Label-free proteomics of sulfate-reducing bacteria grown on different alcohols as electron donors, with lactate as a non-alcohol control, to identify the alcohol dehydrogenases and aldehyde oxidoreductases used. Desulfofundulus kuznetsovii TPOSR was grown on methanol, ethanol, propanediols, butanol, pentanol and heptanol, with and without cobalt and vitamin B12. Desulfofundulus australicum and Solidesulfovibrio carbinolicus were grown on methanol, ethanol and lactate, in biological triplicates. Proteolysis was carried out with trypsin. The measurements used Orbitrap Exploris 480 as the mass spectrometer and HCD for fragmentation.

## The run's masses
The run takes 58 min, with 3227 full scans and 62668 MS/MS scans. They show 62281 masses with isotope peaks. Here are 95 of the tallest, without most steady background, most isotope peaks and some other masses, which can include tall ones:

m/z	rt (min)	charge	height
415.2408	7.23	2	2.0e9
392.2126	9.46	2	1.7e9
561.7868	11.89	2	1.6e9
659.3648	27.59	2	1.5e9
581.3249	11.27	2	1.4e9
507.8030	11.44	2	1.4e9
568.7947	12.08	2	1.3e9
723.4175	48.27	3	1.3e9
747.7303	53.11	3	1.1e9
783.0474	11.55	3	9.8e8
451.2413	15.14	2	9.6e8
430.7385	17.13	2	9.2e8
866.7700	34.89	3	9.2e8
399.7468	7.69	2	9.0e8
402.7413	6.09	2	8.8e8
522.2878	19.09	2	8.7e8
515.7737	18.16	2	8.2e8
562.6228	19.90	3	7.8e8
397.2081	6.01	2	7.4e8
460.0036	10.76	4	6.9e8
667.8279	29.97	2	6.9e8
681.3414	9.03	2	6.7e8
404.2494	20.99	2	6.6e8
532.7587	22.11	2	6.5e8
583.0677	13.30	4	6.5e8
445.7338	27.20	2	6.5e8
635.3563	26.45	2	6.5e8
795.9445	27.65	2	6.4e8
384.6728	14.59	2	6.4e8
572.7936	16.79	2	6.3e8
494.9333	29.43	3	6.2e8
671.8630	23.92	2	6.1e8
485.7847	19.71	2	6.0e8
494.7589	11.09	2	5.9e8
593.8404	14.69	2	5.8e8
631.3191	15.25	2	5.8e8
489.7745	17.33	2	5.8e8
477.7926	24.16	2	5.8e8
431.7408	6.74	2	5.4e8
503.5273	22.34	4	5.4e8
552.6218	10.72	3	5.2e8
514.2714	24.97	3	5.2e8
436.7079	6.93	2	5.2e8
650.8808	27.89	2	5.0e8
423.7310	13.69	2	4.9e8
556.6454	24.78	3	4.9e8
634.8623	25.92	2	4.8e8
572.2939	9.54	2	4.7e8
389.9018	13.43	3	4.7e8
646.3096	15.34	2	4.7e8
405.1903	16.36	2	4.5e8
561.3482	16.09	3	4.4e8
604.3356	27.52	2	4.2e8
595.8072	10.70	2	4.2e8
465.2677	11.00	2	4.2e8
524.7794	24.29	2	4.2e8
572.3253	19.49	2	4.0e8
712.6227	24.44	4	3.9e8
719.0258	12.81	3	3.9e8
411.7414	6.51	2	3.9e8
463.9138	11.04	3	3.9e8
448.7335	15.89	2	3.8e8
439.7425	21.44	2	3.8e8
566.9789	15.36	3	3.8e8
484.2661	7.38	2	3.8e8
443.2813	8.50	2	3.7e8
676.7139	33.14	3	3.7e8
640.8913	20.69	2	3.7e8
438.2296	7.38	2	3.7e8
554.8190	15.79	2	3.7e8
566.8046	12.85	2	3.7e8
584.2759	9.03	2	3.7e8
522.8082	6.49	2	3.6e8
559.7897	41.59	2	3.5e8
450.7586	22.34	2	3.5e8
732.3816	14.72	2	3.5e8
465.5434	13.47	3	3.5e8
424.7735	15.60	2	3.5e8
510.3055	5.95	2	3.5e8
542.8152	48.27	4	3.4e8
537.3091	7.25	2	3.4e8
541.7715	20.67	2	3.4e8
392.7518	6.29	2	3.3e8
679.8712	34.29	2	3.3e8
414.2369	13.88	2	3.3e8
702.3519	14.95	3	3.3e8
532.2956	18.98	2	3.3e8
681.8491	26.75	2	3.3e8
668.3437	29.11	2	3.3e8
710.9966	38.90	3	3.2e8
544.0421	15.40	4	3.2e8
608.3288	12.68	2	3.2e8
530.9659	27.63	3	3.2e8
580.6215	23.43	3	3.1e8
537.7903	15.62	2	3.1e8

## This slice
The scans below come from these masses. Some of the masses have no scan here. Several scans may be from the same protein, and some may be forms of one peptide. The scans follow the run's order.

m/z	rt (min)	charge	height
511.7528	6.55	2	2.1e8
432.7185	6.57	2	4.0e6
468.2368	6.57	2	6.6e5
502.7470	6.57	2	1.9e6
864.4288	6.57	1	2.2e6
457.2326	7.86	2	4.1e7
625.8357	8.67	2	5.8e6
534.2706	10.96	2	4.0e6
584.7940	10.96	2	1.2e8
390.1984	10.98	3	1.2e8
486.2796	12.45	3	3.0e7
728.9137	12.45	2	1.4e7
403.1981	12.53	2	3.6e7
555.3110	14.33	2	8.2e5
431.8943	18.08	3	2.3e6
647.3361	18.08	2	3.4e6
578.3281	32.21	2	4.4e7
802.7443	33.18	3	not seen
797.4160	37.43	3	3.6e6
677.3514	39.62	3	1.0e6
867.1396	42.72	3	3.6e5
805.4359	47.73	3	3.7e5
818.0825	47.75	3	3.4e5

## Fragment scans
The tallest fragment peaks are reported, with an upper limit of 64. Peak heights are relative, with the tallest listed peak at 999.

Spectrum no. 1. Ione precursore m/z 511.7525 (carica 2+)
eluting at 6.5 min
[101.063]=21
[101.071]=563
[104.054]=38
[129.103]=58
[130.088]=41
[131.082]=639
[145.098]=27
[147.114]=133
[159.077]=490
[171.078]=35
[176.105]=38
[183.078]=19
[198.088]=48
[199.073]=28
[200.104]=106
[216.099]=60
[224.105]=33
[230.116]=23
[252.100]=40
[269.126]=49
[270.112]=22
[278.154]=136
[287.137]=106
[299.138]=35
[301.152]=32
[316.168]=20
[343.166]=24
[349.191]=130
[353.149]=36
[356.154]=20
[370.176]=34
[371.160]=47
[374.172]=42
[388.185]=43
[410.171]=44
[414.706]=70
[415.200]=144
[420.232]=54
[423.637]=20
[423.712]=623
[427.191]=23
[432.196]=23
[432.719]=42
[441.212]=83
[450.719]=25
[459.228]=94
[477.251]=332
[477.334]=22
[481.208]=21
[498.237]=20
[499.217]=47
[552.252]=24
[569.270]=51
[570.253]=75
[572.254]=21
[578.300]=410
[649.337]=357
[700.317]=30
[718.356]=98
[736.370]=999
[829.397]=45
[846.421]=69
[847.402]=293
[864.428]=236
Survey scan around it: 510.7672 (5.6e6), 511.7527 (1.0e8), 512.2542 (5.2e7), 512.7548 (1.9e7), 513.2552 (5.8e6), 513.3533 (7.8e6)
Peptide candidates: {"SAQSATGAAMK": "99%"}
Source protein: Heterodisulfide reductase subunit A (C3Y92_17700, A0A4P6I4P8, Solidesulfovibrio carbinolicus)
Ions assigned: 101.071 is immonium Q, 104.054 is immonium M, 129.103 is y1-18, 130.088 is y1-17, 131.082 is a2, 147.114 is y1, 159.077 is b2, 198.088 is internal QS-18, 200.104 is internal AQ, 216.099 is internal QS, 230.116 is internal ATG, 269.126 is b3-18, 270.112 is b3-17, 278.154 is y2, 287.137 is b3, 301.152 is internal ATGA, 316.168 is y7-18^2, 349.191 is y3, 374.172 is b4, 388.185 is internal QSAT, 420.232 is y4, 423.712 is y9-18^2, 427.191 is b5-18, 432.719 is y9^2, 459.228 is y10-18^2, 477.251 is y5, 578.300 is y6, 649.337 is y7, 718.356 is y8-18, 736.370 is y8, 846.421 is y9-18, 847.402 is y9-17, 864.428 is y9

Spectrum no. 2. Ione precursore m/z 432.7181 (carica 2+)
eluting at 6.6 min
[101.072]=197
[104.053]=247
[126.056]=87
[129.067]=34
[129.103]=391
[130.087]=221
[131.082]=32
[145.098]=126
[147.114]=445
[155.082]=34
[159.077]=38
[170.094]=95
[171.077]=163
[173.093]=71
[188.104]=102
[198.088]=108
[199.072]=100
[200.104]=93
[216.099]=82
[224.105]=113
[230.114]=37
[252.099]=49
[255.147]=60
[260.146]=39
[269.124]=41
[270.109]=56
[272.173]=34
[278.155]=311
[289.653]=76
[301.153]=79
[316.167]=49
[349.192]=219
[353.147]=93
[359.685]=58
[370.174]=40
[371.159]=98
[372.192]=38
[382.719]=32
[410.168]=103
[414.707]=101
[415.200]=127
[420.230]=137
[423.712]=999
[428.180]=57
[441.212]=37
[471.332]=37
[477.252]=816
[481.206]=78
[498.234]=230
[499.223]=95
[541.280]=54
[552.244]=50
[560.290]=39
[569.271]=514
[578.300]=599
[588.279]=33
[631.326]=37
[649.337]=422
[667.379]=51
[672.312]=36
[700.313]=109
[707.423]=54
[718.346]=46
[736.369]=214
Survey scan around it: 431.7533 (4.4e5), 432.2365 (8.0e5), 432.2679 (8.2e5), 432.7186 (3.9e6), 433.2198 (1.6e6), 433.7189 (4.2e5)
Compared with scan 1, the neutral mass is about 158.07 Da lighter. The two peak together, so the shorter may have broken off the longer in the ion source. Shared peaks include that scan's y1, y2, y3, y4, y5, y6, y7 and y8. Moved by the same mass: that scan's b4 to 216.099 (b2 here).
Peptide candidates: {"QSATGAAMK": "99%"}
Source protein: Heterodisulfide reductase subunit A (C3Y92_17700, A0A4P6I4P8, Solidesulfovibrio carbinolicus)
Ions assigned: 101.072 is a1, 104.053 is immonium M, 129.067 is internal GA, 129.103 is y1-18, 130.087 is y1-17, 131.082 is internal SA-28, 145.098 is internal AT-28, 147.114 is y1, 155.082 is internal AT-18, 159.077 is internal SA, 173.093 is internal AT, 188.104 is a2, 198.088 is b2-18, 199.072 is b2-17, 200.104 is internal GAA, 216.099 is b2, 230.114 is internal ATG, 260.146 is y2-18, 269.124 is b3-18, 270.109 is b3-17, 278.155 is y2, 289.653 is y6^2, 301.153 is internal ATGA, 316.167 is y7-18^2, 349.192 is y3, 359.685 is y8-18^2, 370.174 is b4-18, 371.159 is b4-17, 420.230 is y4, 423.712 is precursor-18^2, 428.180 is b5-17, 477.252 is y5, 498.234 is b6-18, 499.223 is b6-17, 560.290 is y6-18, 569.271 is b7-18, 578.300 is y6, 631.326 is y7-18, 649.337 is y7, 700.313 is b8-18, 736.369 is y8

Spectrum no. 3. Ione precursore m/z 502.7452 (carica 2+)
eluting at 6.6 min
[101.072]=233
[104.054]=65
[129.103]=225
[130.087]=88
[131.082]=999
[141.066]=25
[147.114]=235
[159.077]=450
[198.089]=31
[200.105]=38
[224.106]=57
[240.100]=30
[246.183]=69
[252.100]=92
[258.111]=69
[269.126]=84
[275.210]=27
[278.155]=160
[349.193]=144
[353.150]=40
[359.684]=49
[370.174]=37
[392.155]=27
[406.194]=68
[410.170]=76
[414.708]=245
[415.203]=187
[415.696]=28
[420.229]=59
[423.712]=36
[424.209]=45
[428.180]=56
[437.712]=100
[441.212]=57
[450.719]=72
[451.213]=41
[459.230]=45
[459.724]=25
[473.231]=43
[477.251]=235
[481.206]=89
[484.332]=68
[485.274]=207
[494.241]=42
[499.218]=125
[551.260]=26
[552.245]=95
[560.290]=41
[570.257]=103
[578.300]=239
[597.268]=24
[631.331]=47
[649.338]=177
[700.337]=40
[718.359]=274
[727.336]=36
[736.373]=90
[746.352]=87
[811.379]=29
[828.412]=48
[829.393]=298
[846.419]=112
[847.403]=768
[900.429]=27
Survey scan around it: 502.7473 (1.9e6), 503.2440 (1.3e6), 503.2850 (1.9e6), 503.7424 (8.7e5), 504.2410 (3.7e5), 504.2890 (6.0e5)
Against scan 1, the neutral mass is about 18.01 Da lighter. Recurring here: that scan's b2, y1, y2, y3, y4, y5, y6 and y7. Moved by the same mass, divided by the ion's charge: that scan's y8 to 718.359, y9 to 846.419, y9^2 to 423.712.
Peptide candidates: {"SAQS[-18.0106]ATGAAMK": "85%", "something unlisted": "15%"}
Source protein: Heterodisulfide reductase subunit A (C3Y92_17700, A0A4P6I4P8, Solidesulfovibrio carbinolicus)
Ions assigned: 101.072 is immonium Q, 104.054 is immonium M, 129.103 is y1-18, 130.087 is y1-17, 131.082 is a2, 141.066 is b2-18, 147.114 is y1, 159.077 is b2, 198.089 is internal QS[-18.0106], 200.105 is internal AQ, 269.126 is b3-18, 278.155 is y2, 349.193 is y3, 359.684 is y8^2, 370.174 is internal QS[-18.0106]AT, 410.170 is b5-17, 414.708 is y9-18^2, 415.203 is y9-17^2, 420.229 is y4, 423.712 is y9^2, 450.719 is y10-17^2, 459.230 is y10^2, 477.251 is y5, 560.290 is y6-18, 578.300 is y6, 631.331 is y7-18, 649.338 is y7, 718.359 is y8, 727.336 is b9, 828.412 is y9-18, 829.393 is y9-17, 846.419 is y9, 900.429 is y10-17

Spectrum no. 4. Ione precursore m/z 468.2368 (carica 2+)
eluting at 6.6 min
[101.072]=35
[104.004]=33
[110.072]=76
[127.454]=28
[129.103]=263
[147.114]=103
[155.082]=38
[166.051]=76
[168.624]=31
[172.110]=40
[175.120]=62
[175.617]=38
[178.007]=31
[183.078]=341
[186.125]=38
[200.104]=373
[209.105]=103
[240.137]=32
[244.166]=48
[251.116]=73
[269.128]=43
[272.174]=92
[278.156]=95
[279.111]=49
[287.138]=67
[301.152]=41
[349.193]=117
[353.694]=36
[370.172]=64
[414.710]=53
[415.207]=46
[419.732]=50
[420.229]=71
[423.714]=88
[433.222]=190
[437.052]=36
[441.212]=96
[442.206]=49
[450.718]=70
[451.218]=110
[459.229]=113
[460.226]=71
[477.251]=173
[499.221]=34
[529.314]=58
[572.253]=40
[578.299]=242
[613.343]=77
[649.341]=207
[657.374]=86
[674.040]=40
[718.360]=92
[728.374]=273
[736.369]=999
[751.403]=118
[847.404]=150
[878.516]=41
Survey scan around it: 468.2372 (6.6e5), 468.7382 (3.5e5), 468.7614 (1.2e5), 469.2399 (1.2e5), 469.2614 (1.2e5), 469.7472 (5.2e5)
Against scan 2, this peptide measures about 71.04 Da heavier. The two peak together, so the shorter may have broken off the longer in the ion source. Recurring here: scan 2's y1, y2, y3, y4, y5, y6, y7 and y8. Shifted by that mass: that scan's b2 to 287.138 (b3 here).
Peptide candidates: {"AQSATGAAMK": "99%"}
Source protein: Heterodisulfide reductase subunit A (C3Y92_17700, A0A4P6I4P8, Solidesulfovibrio carbinolicus)
Ions assigned: 101.072 is immonium Q, 129.103 is y1-18, 147.114 is y1, 172.110 is a2, 183.078 is b2-17, 200.104 is b2, 269.128 is b3-18, 278.156 is y2, 287.138 is b3, 301.152 is internal ATGA, 349.193 is y3, 420.229 is y4, 423.714 is y9-18^2, 441.212 is b5-18, 459.229 is b5, 460.226 is y5-17, 477.251 is y5, 499.221 is b6-17, 578.299 is y6, 649.341 is y7, 718.360 is y8-18, 736.369 is y8, 847.404 is y9-17

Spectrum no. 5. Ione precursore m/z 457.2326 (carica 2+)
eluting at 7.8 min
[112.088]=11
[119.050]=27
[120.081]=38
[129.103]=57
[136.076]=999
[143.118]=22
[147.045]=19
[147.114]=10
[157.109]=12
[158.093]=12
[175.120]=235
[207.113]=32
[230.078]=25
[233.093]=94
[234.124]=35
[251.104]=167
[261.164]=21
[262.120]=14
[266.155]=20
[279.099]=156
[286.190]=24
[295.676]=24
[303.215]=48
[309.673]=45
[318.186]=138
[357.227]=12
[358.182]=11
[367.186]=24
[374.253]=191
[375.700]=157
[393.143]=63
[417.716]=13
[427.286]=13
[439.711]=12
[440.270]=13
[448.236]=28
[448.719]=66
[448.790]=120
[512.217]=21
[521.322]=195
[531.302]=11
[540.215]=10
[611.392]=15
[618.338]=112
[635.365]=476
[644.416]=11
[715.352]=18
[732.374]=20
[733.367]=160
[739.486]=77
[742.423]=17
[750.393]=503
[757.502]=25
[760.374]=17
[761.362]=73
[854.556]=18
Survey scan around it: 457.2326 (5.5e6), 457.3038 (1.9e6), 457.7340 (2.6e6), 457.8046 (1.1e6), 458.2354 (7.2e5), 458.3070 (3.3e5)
Peptide candidates: {"YDNFAKR": "99%"}
Source protein: Heterodisulfide reductase subunit A (C3Y92_17700, A0A4P6I4P8, Solidesulfovibrio carbinolicus)
Ions assigned: 112.088 is immonium R-17, 120.081 is immonium F, 136.076 is immonium Y, 157.109 is y1-18, 158.093 is y1-17, 175.120 is y1, 230.078 is internal DN, 234.124 is internal NF-28, 251.104 is a2, 261.164 is y4^2, 262.120 is internal NF, 279.099 is b2, 286.190 is y2-17, 303.215 is y2, 309.673 is y5-17^2, 318.186 is y5^2, 357.227 is y3-17, 367.186 is y6-17^2, 374.253 is y3, 375.700 is y6^2, 393.143 is b3, 448.719 is precursor-17^2, 512.217 is a4, 521.322 is y4, 540.215 is b4, 618.338 is y5-17, 635.365 is y5, 733.367 is y6-17, 750.393 is y6

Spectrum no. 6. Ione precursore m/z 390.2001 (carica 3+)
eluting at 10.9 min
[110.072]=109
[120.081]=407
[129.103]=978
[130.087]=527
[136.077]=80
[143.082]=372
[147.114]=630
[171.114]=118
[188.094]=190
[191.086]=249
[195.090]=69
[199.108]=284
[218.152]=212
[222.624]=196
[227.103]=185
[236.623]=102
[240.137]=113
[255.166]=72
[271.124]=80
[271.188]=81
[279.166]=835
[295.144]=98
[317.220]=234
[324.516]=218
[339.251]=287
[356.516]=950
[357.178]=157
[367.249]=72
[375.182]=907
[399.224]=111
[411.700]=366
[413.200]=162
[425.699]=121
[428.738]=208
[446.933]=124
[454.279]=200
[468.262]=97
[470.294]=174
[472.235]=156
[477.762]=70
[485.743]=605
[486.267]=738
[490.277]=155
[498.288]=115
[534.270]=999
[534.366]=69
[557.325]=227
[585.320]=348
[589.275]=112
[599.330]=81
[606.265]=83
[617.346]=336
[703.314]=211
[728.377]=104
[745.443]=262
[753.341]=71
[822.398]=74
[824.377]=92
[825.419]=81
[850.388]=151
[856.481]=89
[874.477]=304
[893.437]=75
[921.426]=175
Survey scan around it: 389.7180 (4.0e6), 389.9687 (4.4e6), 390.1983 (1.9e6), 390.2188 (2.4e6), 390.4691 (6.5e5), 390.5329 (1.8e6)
Peptide candidates: {"TPGRYDNFAK": "98%"}
Source protein: Heterodisulfide reductase subunit A (C3Y92_17700, A0A4P6I4P8, Solidesulfovibrio carbinolicus)
Ions assigned: 120.081 is immonium F, 129.103 is y1-18, 130.087 is y1-17, 136.077 is immonium Y, 147.114 is y1, 171.114 is a2, 199.108 is b2, 218.152 is y2, 240.137 is y4^2, 356.516 is y9^3, 485.743 is y8^2, 534.270 is y9^2, 589.275 is internal PGRYD

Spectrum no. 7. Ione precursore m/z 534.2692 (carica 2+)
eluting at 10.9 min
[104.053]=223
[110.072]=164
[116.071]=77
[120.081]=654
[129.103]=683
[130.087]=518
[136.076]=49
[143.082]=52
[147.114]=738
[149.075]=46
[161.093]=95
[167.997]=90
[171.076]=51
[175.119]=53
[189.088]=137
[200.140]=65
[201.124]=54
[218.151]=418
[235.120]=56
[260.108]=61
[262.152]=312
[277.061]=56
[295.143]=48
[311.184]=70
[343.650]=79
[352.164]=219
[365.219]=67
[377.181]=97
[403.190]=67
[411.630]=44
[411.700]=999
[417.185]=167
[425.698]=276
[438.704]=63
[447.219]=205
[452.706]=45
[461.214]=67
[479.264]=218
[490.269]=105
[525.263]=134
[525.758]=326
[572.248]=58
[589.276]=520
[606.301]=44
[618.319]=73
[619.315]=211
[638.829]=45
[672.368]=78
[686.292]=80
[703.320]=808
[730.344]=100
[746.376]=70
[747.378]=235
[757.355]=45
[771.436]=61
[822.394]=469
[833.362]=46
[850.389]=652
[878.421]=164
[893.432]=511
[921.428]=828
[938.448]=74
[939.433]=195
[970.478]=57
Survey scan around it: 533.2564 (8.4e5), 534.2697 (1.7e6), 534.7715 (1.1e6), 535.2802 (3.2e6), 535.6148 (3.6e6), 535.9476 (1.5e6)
Peptide candidates: {"PGRYDNFAK": "99%"}
Source protein: Heterodisulfide reductase subunit A (C3Y92_17700, A0A4P6I4P8, Solidesulfovibrio carbinolicus)
Ions assigned: 120.081 is immonium F, 129.103 is y1-18, 130.087 is y1-17, 136.076 is immonium Y, 147.114 is y1, 200.140 is y2-18, 201.124 is y2-17, 218.151 is y2, 295.143 is b5^2, 311.184 is b3, 343.650 is b6-17^2, 352.164 is b6^2, 365.219 is y3, 417.185 is b7-17^2, 425.698 is b7^2, 452.706 is b8-17^2, 461.214 is b8^2, 479.264 is y4, 525.263 is precursor-18^2, 525.758 is precursor-17^2, 572.248 is b5-17, 589.276 is b5, 686.292 is b6-17, 703.320 is b6, 757.355 is y6, 822.394 is a7, 833.362 is b7-17, 850.389 is b7, 893.432 is a8, 921.428 is b8, 970.478 is y8

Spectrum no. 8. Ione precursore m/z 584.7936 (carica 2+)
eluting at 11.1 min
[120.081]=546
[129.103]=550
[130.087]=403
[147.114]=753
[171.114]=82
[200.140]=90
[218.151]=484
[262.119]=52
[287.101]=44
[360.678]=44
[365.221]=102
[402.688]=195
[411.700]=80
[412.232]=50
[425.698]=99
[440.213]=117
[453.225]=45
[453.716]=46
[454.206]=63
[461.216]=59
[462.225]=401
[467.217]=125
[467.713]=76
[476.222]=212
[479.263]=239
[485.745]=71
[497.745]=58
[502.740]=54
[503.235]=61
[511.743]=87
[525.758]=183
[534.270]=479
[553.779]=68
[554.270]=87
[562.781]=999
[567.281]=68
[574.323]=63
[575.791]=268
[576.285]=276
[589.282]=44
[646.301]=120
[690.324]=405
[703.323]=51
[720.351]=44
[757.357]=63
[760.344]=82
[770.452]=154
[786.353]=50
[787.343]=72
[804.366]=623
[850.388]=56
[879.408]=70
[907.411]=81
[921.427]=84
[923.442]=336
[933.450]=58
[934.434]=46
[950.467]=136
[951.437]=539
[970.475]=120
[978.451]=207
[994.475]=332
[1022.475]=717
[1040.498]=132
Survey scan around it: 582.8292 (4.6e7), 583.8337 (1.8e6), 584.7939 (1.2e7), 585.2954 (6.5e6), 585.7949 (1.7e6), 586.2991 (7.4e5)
Same neutral mass as scan 6, in a different charge state and at about the same time. Recurring here: that scan's y1, y2, y8^2 and y9^2.
Peptide candidates: {"TPGRYDNFAK": "99%"}
Source protein: Heterodisulfide reductase subunit A (C3Y92_17700, A0A4P6I4P8, Solidesulfovibrio carbinolicus)
Ions assigned: 120.081 is immonium F, 129.103 is y1-18, 130.087 is y1-17, 147.114 is y1, 171.114 is a2, 200.140 is y2-18, 218.151 is y2, 262.119 is internal NF, 365.221 is y3, 402.688 is b7^2, 412.232 is b4, 467.217 is b8-18^2, 467.713 is b8-17^2, 476.222 is b8^2, 479.263 is y4, 485.745 is y8^2, 502.740 is b9-18^2, 511.743 is b9^2, 525.758 is y9-17^2, 534.270 is y9^2, 575.791 is precursor-18^2, 576.285 is precursor-17^2, 690.324 is b6, 703.323 is internal PGRYDN, 757.357 is y6, 786.353 is b7-18, 787.343 is b7-17, 804.366 is b7, 923.442 is a8, 951.437 is b8, 970.475 is y8, 994.475 is a9, 1022.475 is b9

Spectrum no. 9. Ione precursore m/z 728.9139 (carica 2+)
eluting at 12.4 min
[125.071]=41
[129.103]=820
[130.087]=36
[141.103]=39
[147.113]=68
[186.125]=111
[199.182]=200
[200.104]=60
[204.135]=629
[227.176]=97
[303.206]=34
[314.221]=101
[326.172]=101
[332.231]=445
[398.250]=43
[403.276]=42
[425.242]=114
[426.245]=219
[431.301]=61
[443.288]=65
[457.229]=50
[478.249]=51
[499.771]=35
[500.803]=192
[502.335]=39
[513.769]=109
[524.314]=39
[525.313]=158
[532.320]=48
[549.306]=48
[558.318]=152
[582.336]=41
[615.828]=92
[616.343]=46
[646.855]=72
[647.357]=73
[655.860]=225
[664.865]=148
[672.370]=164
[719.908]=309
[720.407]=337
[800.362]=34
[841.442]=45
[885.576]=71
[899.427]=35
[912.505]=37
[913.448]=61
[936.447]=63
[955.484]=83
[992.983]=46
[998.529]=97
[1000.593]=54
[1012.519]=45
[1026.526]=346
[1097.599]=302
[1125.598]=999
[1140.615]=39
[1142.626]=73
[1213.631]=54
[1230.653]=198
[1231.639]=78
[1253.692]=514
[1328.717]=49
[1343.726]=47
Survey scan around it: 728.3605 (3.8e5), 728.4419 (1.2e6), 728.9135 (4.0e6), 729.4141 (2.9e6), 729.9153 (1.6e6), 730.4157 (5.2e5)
Peptide candidates: {"ILDDDRINAVKGK": "99%"}
Source protein: Heterodisulfide reductase subunit A (C3Y92_17700, A0A4P6I4P8, Solidesulfovibrio carbinolicus)
Ions assigned: 129.103 is y1-18, 130.087 is y1-17, 147.113 is y1, 186.125 is y2-18, 199.182 is a2, 204.135 is y2, 227.176 is b2, 314.221 is y3-18, 332.231 is y3, 431.301 is y4, 443.288 is y8^2, 457.229 is b4, 478.249 is b8^2, 500.803 is y9^2, 502.335 is y5, 513.769 is b9^2, 549.306 is y10-18^2, 558.318 is y10^2, 615.828 is y11^2, 646.855 is b12-18^2, 647.357 is b12-17^2, 655.860 is b12^2, 672.370 is y12^2, 719.908 is precursor-18^2, 720.407 is precursor-17^2, 841.442 is b7, 885.576 is y8, 955.484 is b8, 998.529 is a9, 1000.593 is y9, 1026.526 is b9, 1097.599 is y10-18, 1125.598 is b10, 1213.631 is y11-17, 1230.653 is y11, 1253.692 is b11, 1343.726 is y12

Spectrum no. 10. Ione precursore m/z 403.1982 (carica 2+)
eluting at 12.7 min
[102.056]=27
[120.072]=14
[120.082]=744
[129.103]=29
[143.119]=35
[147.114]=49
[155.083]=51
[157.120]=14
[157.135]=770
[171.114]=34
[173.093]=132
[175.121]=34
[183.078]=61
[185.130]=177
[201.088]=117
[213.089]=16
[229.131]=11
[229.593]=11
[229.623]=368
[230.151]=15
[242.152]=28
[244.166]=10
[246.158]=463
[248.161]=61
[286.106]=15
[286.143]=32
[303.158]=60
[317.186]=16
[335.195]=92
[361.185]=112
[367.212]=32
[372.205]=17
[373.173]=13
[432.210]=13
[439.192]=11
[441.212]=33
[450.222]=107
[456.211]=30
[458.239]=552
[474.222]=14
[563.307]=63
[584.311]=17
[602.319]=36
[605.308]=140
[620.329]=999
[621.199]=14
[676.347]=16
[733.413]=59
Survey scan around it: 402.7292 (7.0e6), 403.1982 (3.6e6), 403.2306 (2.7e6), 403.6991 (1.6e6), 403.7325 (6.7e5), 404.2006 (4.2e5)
Peptide candidates: {"EAFPDAR": "99%"}
Source protein: Heterodisulfide reductase subunit A (C3Y92_17700, A0A4P6I4P8, Solidesulfovibrio carbinolicus)
Ions assigned: 102.056 is a1, 120.082 is immonium F, 173.093 is a2, 175.121 is y1, 183.078 is b2-18, 201.088 is b2, 213.089 is internal PD, 229.131 is y2-17, 229.623 is y4^2, 246.158 is y2, 303.158 is y5^2, 361.185 is y3, 441.212 is y4-17, 458.239 is y4, 605.308 is y5, 676.347 is y6

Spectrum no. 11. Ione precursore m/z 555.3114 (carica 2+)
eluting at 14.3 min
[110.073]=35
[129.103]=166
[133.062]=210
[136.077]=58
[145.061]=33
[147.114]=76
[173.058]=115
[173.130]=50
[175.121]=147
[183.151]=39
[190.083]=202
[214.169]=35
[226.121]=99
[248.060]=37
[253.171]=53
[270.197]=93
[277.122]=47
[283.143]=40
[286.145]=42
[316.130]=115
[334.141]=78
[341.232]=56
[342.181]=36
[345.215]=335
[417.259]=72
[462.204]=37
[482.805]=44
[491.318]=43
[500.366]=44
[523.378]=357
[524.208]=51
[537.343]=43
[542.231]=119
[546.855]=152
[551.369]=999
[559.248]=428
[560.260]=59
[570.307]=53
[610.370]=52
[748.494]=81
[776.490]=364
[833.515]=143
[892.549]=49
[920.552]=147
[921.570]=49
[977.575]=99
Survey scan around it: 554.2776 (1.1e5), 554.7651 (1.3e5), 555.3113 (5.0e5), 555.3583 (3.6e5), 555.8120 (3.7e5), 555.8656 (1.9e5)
Peptide candidates: {"LRAPLPQGSGN": "99%"}
Source protein: EamA family transporter (C3Y92_19615, A0A4P6HQC0, Solidesulfovibrio carbinolicus)
Ions assigned: 133.062 is y1, 145.061 is internal GS, 173.058 is y2-17, 190.083 is y2, 226.121 is internal PQ, 253.171 is b2-17, 270.197 is b2, 277.122 is y3, 283.143 is internal PQG, 316.130 is y4-18, 334.141 is y4, 341.232 is b3, 417.259 is b8^2, 462.204 is y5, 523.378 is a5, 542.231 is y6-17, 551.369 is b5, 559.248 is y6, 748.494 is a7, 776.490 is b7, 833.515 is b8, 892.549 is a9, 920.552 is b9, 977.575 is b10

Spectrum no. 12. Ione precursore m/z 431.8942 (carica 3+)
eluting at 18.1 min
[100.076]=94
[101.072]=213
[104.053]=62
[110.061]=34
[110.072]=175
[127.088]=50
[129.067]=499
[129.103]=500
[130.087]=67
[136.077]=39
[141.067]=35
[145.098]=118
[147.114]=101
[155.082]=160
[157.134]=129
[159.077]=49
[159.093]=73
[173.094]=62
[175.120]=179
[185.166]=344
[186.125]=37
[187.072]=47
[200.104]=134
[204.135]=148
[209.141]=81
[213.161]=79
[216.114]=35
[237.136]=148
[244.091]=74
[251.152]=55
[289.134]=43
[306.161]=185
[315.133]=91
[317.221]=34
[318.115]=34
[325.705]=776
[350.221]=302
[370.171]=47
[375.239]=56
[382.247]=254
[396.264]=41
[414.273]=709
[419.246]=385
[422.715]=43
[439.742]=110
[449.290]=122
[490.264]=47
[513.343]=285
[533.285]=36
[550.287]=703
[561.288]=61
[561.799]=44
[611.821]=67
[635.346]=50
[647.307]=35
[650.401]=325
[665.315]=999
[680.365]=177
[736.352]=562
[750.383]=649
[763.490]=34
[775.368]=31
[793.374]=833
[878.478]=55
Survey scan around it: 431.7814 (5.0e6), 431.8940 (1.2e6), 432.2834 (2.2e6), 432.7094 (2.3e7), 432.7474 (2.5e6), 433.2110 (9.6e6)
Peptide candidates: {"ATGWKPYDVTR": "90%"}
Source protein: Heterodisulfide reductase subunit A (C3Y92_17700, A0A4P6I4P8, Solidesulfovibrio carbinolicus)
Ions assigned: 136.077 is immonium Y, 145.098 is a2, 155.082 is b2-18, 159.093 is immonium W, 173.094 is b2, 175.120 is y1, 375.239 is y3, 439.742 is y7^2, 490.264 is y4, 561.288 is y9^2, 611.821 is y10^2, 750.383 is y6, 878.478 is y7

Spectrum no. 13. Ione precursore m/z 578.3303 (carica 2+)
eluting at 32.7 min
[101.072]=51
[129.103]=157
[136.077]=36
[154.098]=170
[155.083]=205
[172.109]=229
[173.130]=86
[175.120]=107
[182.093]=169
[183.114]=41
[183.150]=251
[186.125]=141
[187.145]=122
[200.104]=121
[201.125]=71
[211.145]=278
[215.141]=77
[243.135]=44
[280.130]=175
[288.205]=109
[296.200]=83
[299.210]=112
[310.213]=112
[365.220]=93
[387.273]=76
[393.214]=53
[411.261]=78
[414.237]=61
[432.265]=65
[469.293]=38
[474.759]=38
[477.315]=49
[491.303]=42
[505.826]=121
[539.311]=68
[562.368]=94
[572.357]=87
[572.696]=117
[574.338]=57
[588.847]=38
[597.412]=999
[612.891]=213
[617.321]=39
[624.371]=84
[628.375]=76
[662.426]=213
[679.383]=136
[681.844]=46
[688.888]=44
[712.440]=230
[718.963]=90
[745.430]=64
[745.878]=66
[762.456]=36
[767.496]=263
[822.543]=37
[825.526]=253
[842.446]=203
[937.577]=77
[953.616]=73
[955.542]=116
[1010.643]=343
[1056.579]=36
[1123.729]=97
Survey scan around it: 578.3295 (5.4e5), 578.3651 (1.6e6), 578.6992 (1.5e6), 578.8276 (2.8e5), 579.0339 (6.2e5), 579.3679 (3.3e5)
Peptide candidates: {"VTIYYIDLR": "90%"}
Source protein: Heterodisulfide reductase subunit A (C3Y92_17700, A0A4P6I4P8, Solidesulfovibrio carbinolicus)
Ions assigned: 136.077 is immonium Y, 173.130 is a2, 175.120 is y1, 183.114 is b2-18, 201.125 is b2, 288.205 is y2, 296.200 is b3-18, 679.383 is y5, 842.446 is y6, 1056.579 is y8
Another precursor seems to contribute: QAPLVTIGKLDPIIVR [z=3] - 200.104 is b2, 387.273 is y3, 597.412 is y5, 712.440 is y6, 825.526 is y7, 953.616 is y8, 1010.643 is y9, 1123.729 is y10

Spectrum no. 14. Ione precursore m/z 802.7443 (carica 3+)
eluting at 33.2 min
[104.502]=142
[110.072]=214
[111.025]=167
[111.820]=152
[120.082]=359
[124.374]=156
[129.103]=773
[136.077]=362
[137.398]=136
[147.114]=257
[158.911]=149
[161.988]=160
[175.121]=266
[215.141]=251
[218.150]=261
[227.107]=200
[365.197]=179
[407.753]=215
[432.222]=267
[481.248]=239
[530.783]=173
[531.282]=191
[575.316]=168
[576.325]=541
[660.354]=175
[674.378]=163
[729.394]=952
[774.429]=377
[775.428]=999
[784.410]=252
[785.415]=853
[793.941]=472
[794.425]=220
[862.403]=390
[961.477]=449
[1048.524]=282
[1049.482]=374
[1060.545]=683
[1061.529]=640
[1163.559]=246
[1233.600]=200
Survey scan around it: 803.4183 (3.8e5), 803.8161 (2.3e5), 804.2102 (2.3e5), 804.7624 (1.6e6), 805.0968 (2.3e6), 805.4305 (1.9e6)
Peptide candidates: {"SDNRFELVVLATGM[+15.9949]QPSIAGER": "90%"}
Source protein: Heterodisulfide reductase subunit A (C3Y92_17700, A0A4P6I4P8, Solidesulfovibrio carbinolicus)
Ions assigned: 120.082 is immonium F, 175.121 is y1, 365.197 is y7^2, 432.222 is y4, 481.248 is b8^2, 530.783 is b9^2, 531.282 is b9^2 13C, 729.394 is y7, 862.403 is b7, 961.477 is b8, 1060.545 is b9, 1061.529 is y10, 1233.600 is y12

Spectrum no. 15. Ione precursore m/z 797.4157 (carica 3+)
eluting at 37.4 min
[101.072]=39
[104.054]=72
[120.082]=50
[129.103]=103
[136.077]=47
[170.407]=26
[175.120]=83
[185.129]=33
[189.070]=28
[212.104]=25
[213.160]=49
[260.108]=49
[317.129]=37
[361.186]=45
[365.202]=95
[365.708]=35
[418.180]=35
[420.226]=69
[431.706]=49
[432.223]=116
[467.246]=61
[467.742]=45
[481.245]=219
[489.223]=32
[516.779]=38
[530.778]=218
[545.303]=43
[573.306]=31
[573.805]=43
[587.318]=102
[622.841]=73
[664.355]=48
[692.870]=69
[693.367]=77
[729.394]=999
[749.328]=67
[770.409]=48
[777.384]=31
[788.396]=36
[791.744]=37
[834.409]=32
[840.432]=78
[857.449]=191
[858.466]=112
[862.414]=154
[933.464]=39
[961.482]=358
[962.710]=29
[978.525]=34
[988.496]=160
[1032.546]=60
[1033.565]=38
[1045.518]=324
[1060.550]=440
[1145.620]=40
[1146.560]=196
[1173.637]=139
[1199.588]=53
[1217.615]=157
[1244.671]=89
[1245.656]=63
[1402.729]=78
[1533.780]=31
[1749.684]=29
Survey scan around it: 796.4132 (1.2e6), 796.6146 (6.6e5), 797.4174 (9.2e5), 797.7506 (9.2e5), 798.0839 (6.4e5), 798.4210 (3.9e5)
Relative to scan 14, this peptide measures about 15.99 Da lighter. The peaks in common include scan 14's b8, b8^2, b9, b9^2, y1, y4, y7 and y7^2. Moved by the same mass: scan 14's y12 to 1217.615.
Peptide candidates: {"SDNRFELVVLATGMQPSIAGER": "99%"}
Source protein: Heterodisulfide reductase subunit A (C3Y92_17700, A0A4P6I4P8, Solidesulfovibrio carbinolicus)
Ions assigned: 101.072 is immonium Q, 104.054 is immonium M, 120.082 is immonium F, 175.120 is y1, 185.129 is internal LA, 189.070 is internal GM, 213.160 is internal LV, 260.108 is internal MQ, 317.129 is internal GMQ, 361.186 is y3, 365.202 is y7^2, 418.180 is internal TGMQ, 420.226 is y8-18^2, 431.706 is b7^2, 432.223 is y4, 481.245 is b8^2, 530.778 is b9^2, 545.303 is y5, 587.318 is b10^2, 622.841 is b11^2, 664.355 is b12-18^2, 692.870 is b13-18^2, 693.367 is b13-17^2, 729.394 is y7, 749.328 is b6, 791.744 is precursor-17^3, 840.432 is y8-17, 857.449 is y8, 862.414 is b7, 961.482 is b8, 988.496 is y9, 1045.518 is y10, 1060.550 is b9, 1146.560 is y11, 1173.637 is b10, 1199.588 is y12-18, 1217.615 is y12, 1244.671 is b11, 1402.729 is b13, 1533.780 is b14

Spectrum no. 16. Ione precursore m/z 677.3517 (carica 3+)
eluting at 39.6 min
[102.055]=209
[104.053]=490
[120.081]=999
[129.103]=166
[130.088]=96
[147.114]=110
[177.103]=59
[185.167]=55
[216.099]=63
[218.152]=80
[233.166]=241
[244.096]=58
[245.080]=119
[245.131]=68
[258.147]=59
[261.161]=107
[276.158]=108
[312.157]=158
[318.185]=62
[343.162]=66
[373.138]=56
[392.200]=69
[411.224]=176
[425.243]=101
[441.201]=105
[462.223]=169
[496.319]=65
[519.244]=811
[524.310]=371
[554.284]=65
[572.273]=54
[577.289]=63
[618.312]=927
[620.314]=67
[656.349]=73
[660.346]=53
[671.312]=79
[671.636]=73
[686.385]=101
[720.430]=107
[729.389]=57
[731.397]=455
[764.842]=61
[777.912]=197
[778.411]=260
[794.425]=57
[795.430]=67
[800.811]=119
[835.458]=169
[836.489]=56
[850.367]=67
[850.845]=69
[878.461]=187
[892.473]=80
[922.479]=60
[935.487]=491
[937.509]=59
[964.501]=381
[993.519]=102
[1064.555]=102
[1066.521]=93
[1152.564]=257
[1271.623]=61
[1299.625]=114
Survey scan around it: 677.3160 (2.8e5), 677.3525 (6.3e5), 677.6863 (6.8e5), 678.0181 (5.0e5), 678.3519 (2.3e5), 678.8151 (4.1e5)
Peptide candidates: {"LPVDVPVDEMGFIVGGEEK": "90%"}
Source protein: Heterodisulfide reductase subunit A (C3Y92_17700, A0A4P6I4P8, Solidesulfovibrio carbinolicus)
Ions assigned: 102.055 is immonium E, 104.053 is immonium M, 120.081 is immonium F, 129.103 is y1-18, 130.088 is y1-17, 147.114 is y1, 233.166 is internal FI-28, 244.096 is internal GGE, 245.080 is internal DE, 258.147 is y2-18, 261.161 is internal FI, 276.158 is y2, 312.157 is internal PVD, 318.185 is internal GFI, 343.162 is internal VGGE, 373.138 is internal GGEE, 411.224 is internal PVDV, 425.243 is b4, 441.201 is internal PVDE, 462.223 is y4, 496.319 is a5, 519.244 is y5, 524.310 is b5, 618.312 is y6, 720.430 is b7, 731.397 is y7, 835.458 is b8, 878.461 is y8, 935.487 is y9, 964.501 is b9, 1066.521 is y10, 1152.564 is b11, 1299.625 is b12

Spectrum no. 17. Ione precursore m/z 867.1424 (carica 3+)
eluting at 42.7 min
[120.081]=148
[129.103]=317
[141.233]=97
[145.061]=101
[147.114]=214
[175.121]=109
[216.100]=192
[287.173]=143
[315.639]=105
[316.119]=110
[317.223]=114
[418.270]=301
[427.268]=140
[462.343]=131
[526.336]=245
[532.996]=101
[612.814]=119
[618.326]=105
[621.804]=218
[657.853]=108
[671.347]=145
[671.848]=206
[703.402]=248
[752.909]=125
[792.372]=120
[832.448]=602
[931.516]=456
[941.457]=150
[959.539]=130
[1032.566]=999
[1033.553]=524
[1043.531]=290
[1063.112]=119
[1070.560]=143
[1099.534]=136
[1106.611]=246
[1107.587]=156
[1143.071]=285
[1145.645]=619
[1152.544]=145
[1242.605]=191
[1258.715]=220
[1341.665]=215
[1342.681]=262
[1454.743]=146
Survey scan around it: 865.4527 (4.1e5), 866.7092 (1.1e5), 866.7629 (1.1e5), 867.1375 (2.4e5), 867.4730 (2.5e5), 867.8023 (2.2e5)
Peptide candidates: {"GKVAAVAEDAGTGDVILTVEDAVTGIK": "99%"}
Source protein: Heterodisulfide reductase subunit A (C3Y92_17700, A0A4P6I4P8, Solidesulfovibrio carbinolicus)
Ions assigned: 129.103 is y1-18, 147.114 is y1, 216.100 is internal GTG, 317.223 is y3, 418.270 is y4, 427.268 is b5, 526.336 is b6, 621.804 is b14^2, 671.347 is b15^2, 671.848 is b15^2 13C, 703.402 is y7, 832.448 is y8, 931.516 is y9, 1032.566 is y10, 1070.560 is b12, 1145.645 is y11, 1242.605 is b14, 1258.715 is y12, 1341.665 is b15, 1454.743 is b16

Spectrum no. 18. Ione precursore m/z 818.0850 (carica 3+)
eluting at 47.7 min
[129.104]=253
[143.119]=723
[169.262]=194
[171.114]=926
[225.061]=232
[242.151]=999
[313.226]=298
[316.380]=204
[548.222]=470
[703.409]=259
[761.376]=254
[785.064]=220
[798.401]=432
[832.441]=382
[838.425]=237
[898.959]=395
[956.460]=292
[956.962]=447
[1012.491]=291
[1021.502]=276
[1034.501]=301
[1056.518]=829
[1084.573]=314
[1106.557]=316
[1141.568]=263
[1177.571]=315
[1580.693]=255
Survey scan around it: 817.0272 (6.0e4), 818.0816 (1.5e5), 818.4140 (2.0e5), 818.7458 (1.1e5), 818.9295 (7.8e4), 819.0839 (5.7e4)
Peptide candidates: {"VAAVAEDAGTGDVILTVEDAVTGIK + a potassium ion in place of a proton (+37.956 Da) (site open)": "40%", "something unlisted": "60%"}
Source protein: Heterodisulfide reductase subunit A (C3Y92_17700, A0A4P6I4P8, Solidesulfovibrio carbinolicus), if the peptide is right
Ions assigned: 129.104 is y1-18, 143.119 is a2, 171.114 is b2, 242.151 is b3, 703.409 is y7, 761.376 is y23^3, 785.064 is y24^3, 832.441 is y8, 898.959 is y18^2, 956.460 is y19^2, 956.962 is y19^2 13C, 1012.491 is y20-17^2, 1056.518 is y21^2, 1141.568 is y23^2

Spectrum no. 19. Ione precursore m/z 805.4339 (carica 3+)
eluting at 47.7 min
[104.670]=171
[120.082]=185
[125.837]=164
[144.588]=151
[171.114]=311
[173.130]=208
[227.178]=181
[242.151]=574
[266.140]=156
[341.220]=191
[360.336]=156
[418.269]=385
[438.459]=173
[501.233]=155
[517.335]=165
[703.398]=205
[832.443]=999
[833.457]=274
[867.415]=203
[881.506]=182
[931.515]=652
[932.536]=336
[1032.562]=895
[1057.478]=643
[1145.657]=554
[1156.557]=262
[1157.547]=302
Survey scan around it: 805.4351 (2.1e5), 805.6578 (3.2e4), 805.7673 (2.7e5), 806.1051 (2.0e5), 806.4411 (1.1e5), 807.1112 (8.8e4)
Relative to scan 17, the neutral mass is about 185.13 Da lighter. The peaks in common include that scan's y4, y7, y8, y9, y10 and y11. Shifted by that mass: that scan's b6 to 341.220 (b4 here), b14 to 1057.478 (b12 here), b15 to 1156.557 (b13 here).
Peptide candidates: {"VAAVAEDAGTGDVILTVEDAVTGIK": "99%"}
Source protein: Heterodisulfide reductase subunit A (C3Y92_17700, A0A4P6I4P8, Solidesulfovibrio carbinolicus)
Ions assigned: 171.114 is b2, 227.178 is internal IL, 242.151 is b3, 341.220 is b4, 418.269 is y4, 517.335 is y5, 703.398 is y7, 832.443 is y8, 867.415 is b10-18, 931.515 is y9, 1032.562 is y10, 1057.478 is b12, 1145.657 is y11, 1156.557 is b13

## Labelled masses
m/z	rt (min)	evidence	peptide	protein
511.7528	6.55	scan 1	SAQSATGAAMK	Heterodisulfide reductase subunit A (A0A4P6I4P8)
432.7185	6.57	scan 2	QSATGAAMK	Heterodisulfide reductase subunit A (A0A4P6I4P8)
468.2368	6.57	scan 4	AQSATGAAMK	Heterodisulfide reductase subunit A (A0A4P6I4P8)
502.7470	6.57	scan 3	SAQS[-18.0106]ATGAAMK	Heterodisulfide reductase subunit A (A0A4P6I4P8)
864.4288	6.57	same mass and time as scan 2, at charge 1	QSATGAAMK	Heterodisulfide reductase subunit A (A0A4P6I4P8)
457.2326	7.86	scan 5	YDNFAKR	Heterodisulfide reductase subunit A (A0A4P6I4P8)
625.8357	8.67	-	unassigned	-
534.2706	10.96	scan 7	PGRYDNFAK	Heterodisulfide reductase subunit A (A0A4P6I4P8)
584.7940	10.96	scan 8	TPGRYDNFAK	Heterodisulfide reductase subunit A (A0A4P6I4P8)
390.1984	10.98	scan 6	TPGRYDNFAK	Heterodisulfide reductase subunit A (A0A4P6I4P8)
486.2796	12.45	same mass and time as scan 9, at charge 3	ILDDDRINAVKGK	Heterodisulfide reductase subunit A (A0A4P6I4P8)
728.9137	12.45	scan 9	ILDDDRINAVKGK	Heterodisulfide reductase subunit A (A0A4P6I4P8)
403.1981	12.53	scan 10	EAFPDAR	Heterodisulfide reductase subunit A (A0A4P6I4P8)
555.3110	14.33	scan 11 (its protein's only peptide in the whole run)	LRAPLPQGSGN	EamA family transporter (A0A4P6HQC0) (rests on one peptide)
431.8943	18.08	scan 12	ATGWKPYDVTR	Heterodisulfide reductase subunit A (A0A4P6I4P8)
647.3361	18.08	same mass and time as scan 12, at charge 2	ATGWKPYDVTR	Heterodisulfide reductase subunit A (A0A4P6I4P8)
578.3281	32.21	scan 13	VTIYYIDLR	Heterodisulfide reductase subunit A (A0A4P6I4P8)
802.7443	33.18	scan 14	SDNRFELVVLATGM[+15.9949]QPSIAGER	Heterodisulfide reductase subunit A (A0A4P6I4P8)
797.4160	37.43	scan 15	SDNRFELVVLATGMQPSIAGER	Heterodisulfide reductase subunit A (A0A4P6I4P8)
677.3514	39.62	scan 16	LPVDVPVDEMGFIVGGEEK	Heterodisulfide reductase subunit A (A0A4P6I4P8)
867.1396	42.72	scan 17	GKVAAVAEDAGTGDVILTVEDAVTGIK	Heterodisulfide reductase subunit A (A0A4P6I4P8)
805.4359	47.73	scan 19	VAAVAEDAGTGDVILTVEDAVTGIK	Heterodisulfide reductase subunit A (A0A4P6I4P8)
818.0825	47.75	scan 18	VAAVAEDAGTGDVILTVEDAVTGIK with a potassium ion in place of a proton (+37.956 Da); the site is not settled (only a guess)	Heterodisulfide reductase subunit A (A0A4P6I4P8), if the peptide is right

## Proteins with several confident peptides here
- Scans 1, 2, 3, 4, 5, 6, 7, 8, 9, 10, 12, 13, 14, 15, 16, 17 and 19: 14 peptides of Heterodisulfide reductase subunit A (C3Y92_17700, A0A4P6I4P8, Solidesulfovibrio carbinolicus). These scans cover residues 185-195, 273-378 and 395-405 of its 413 residues. Scan 18 may belong here too.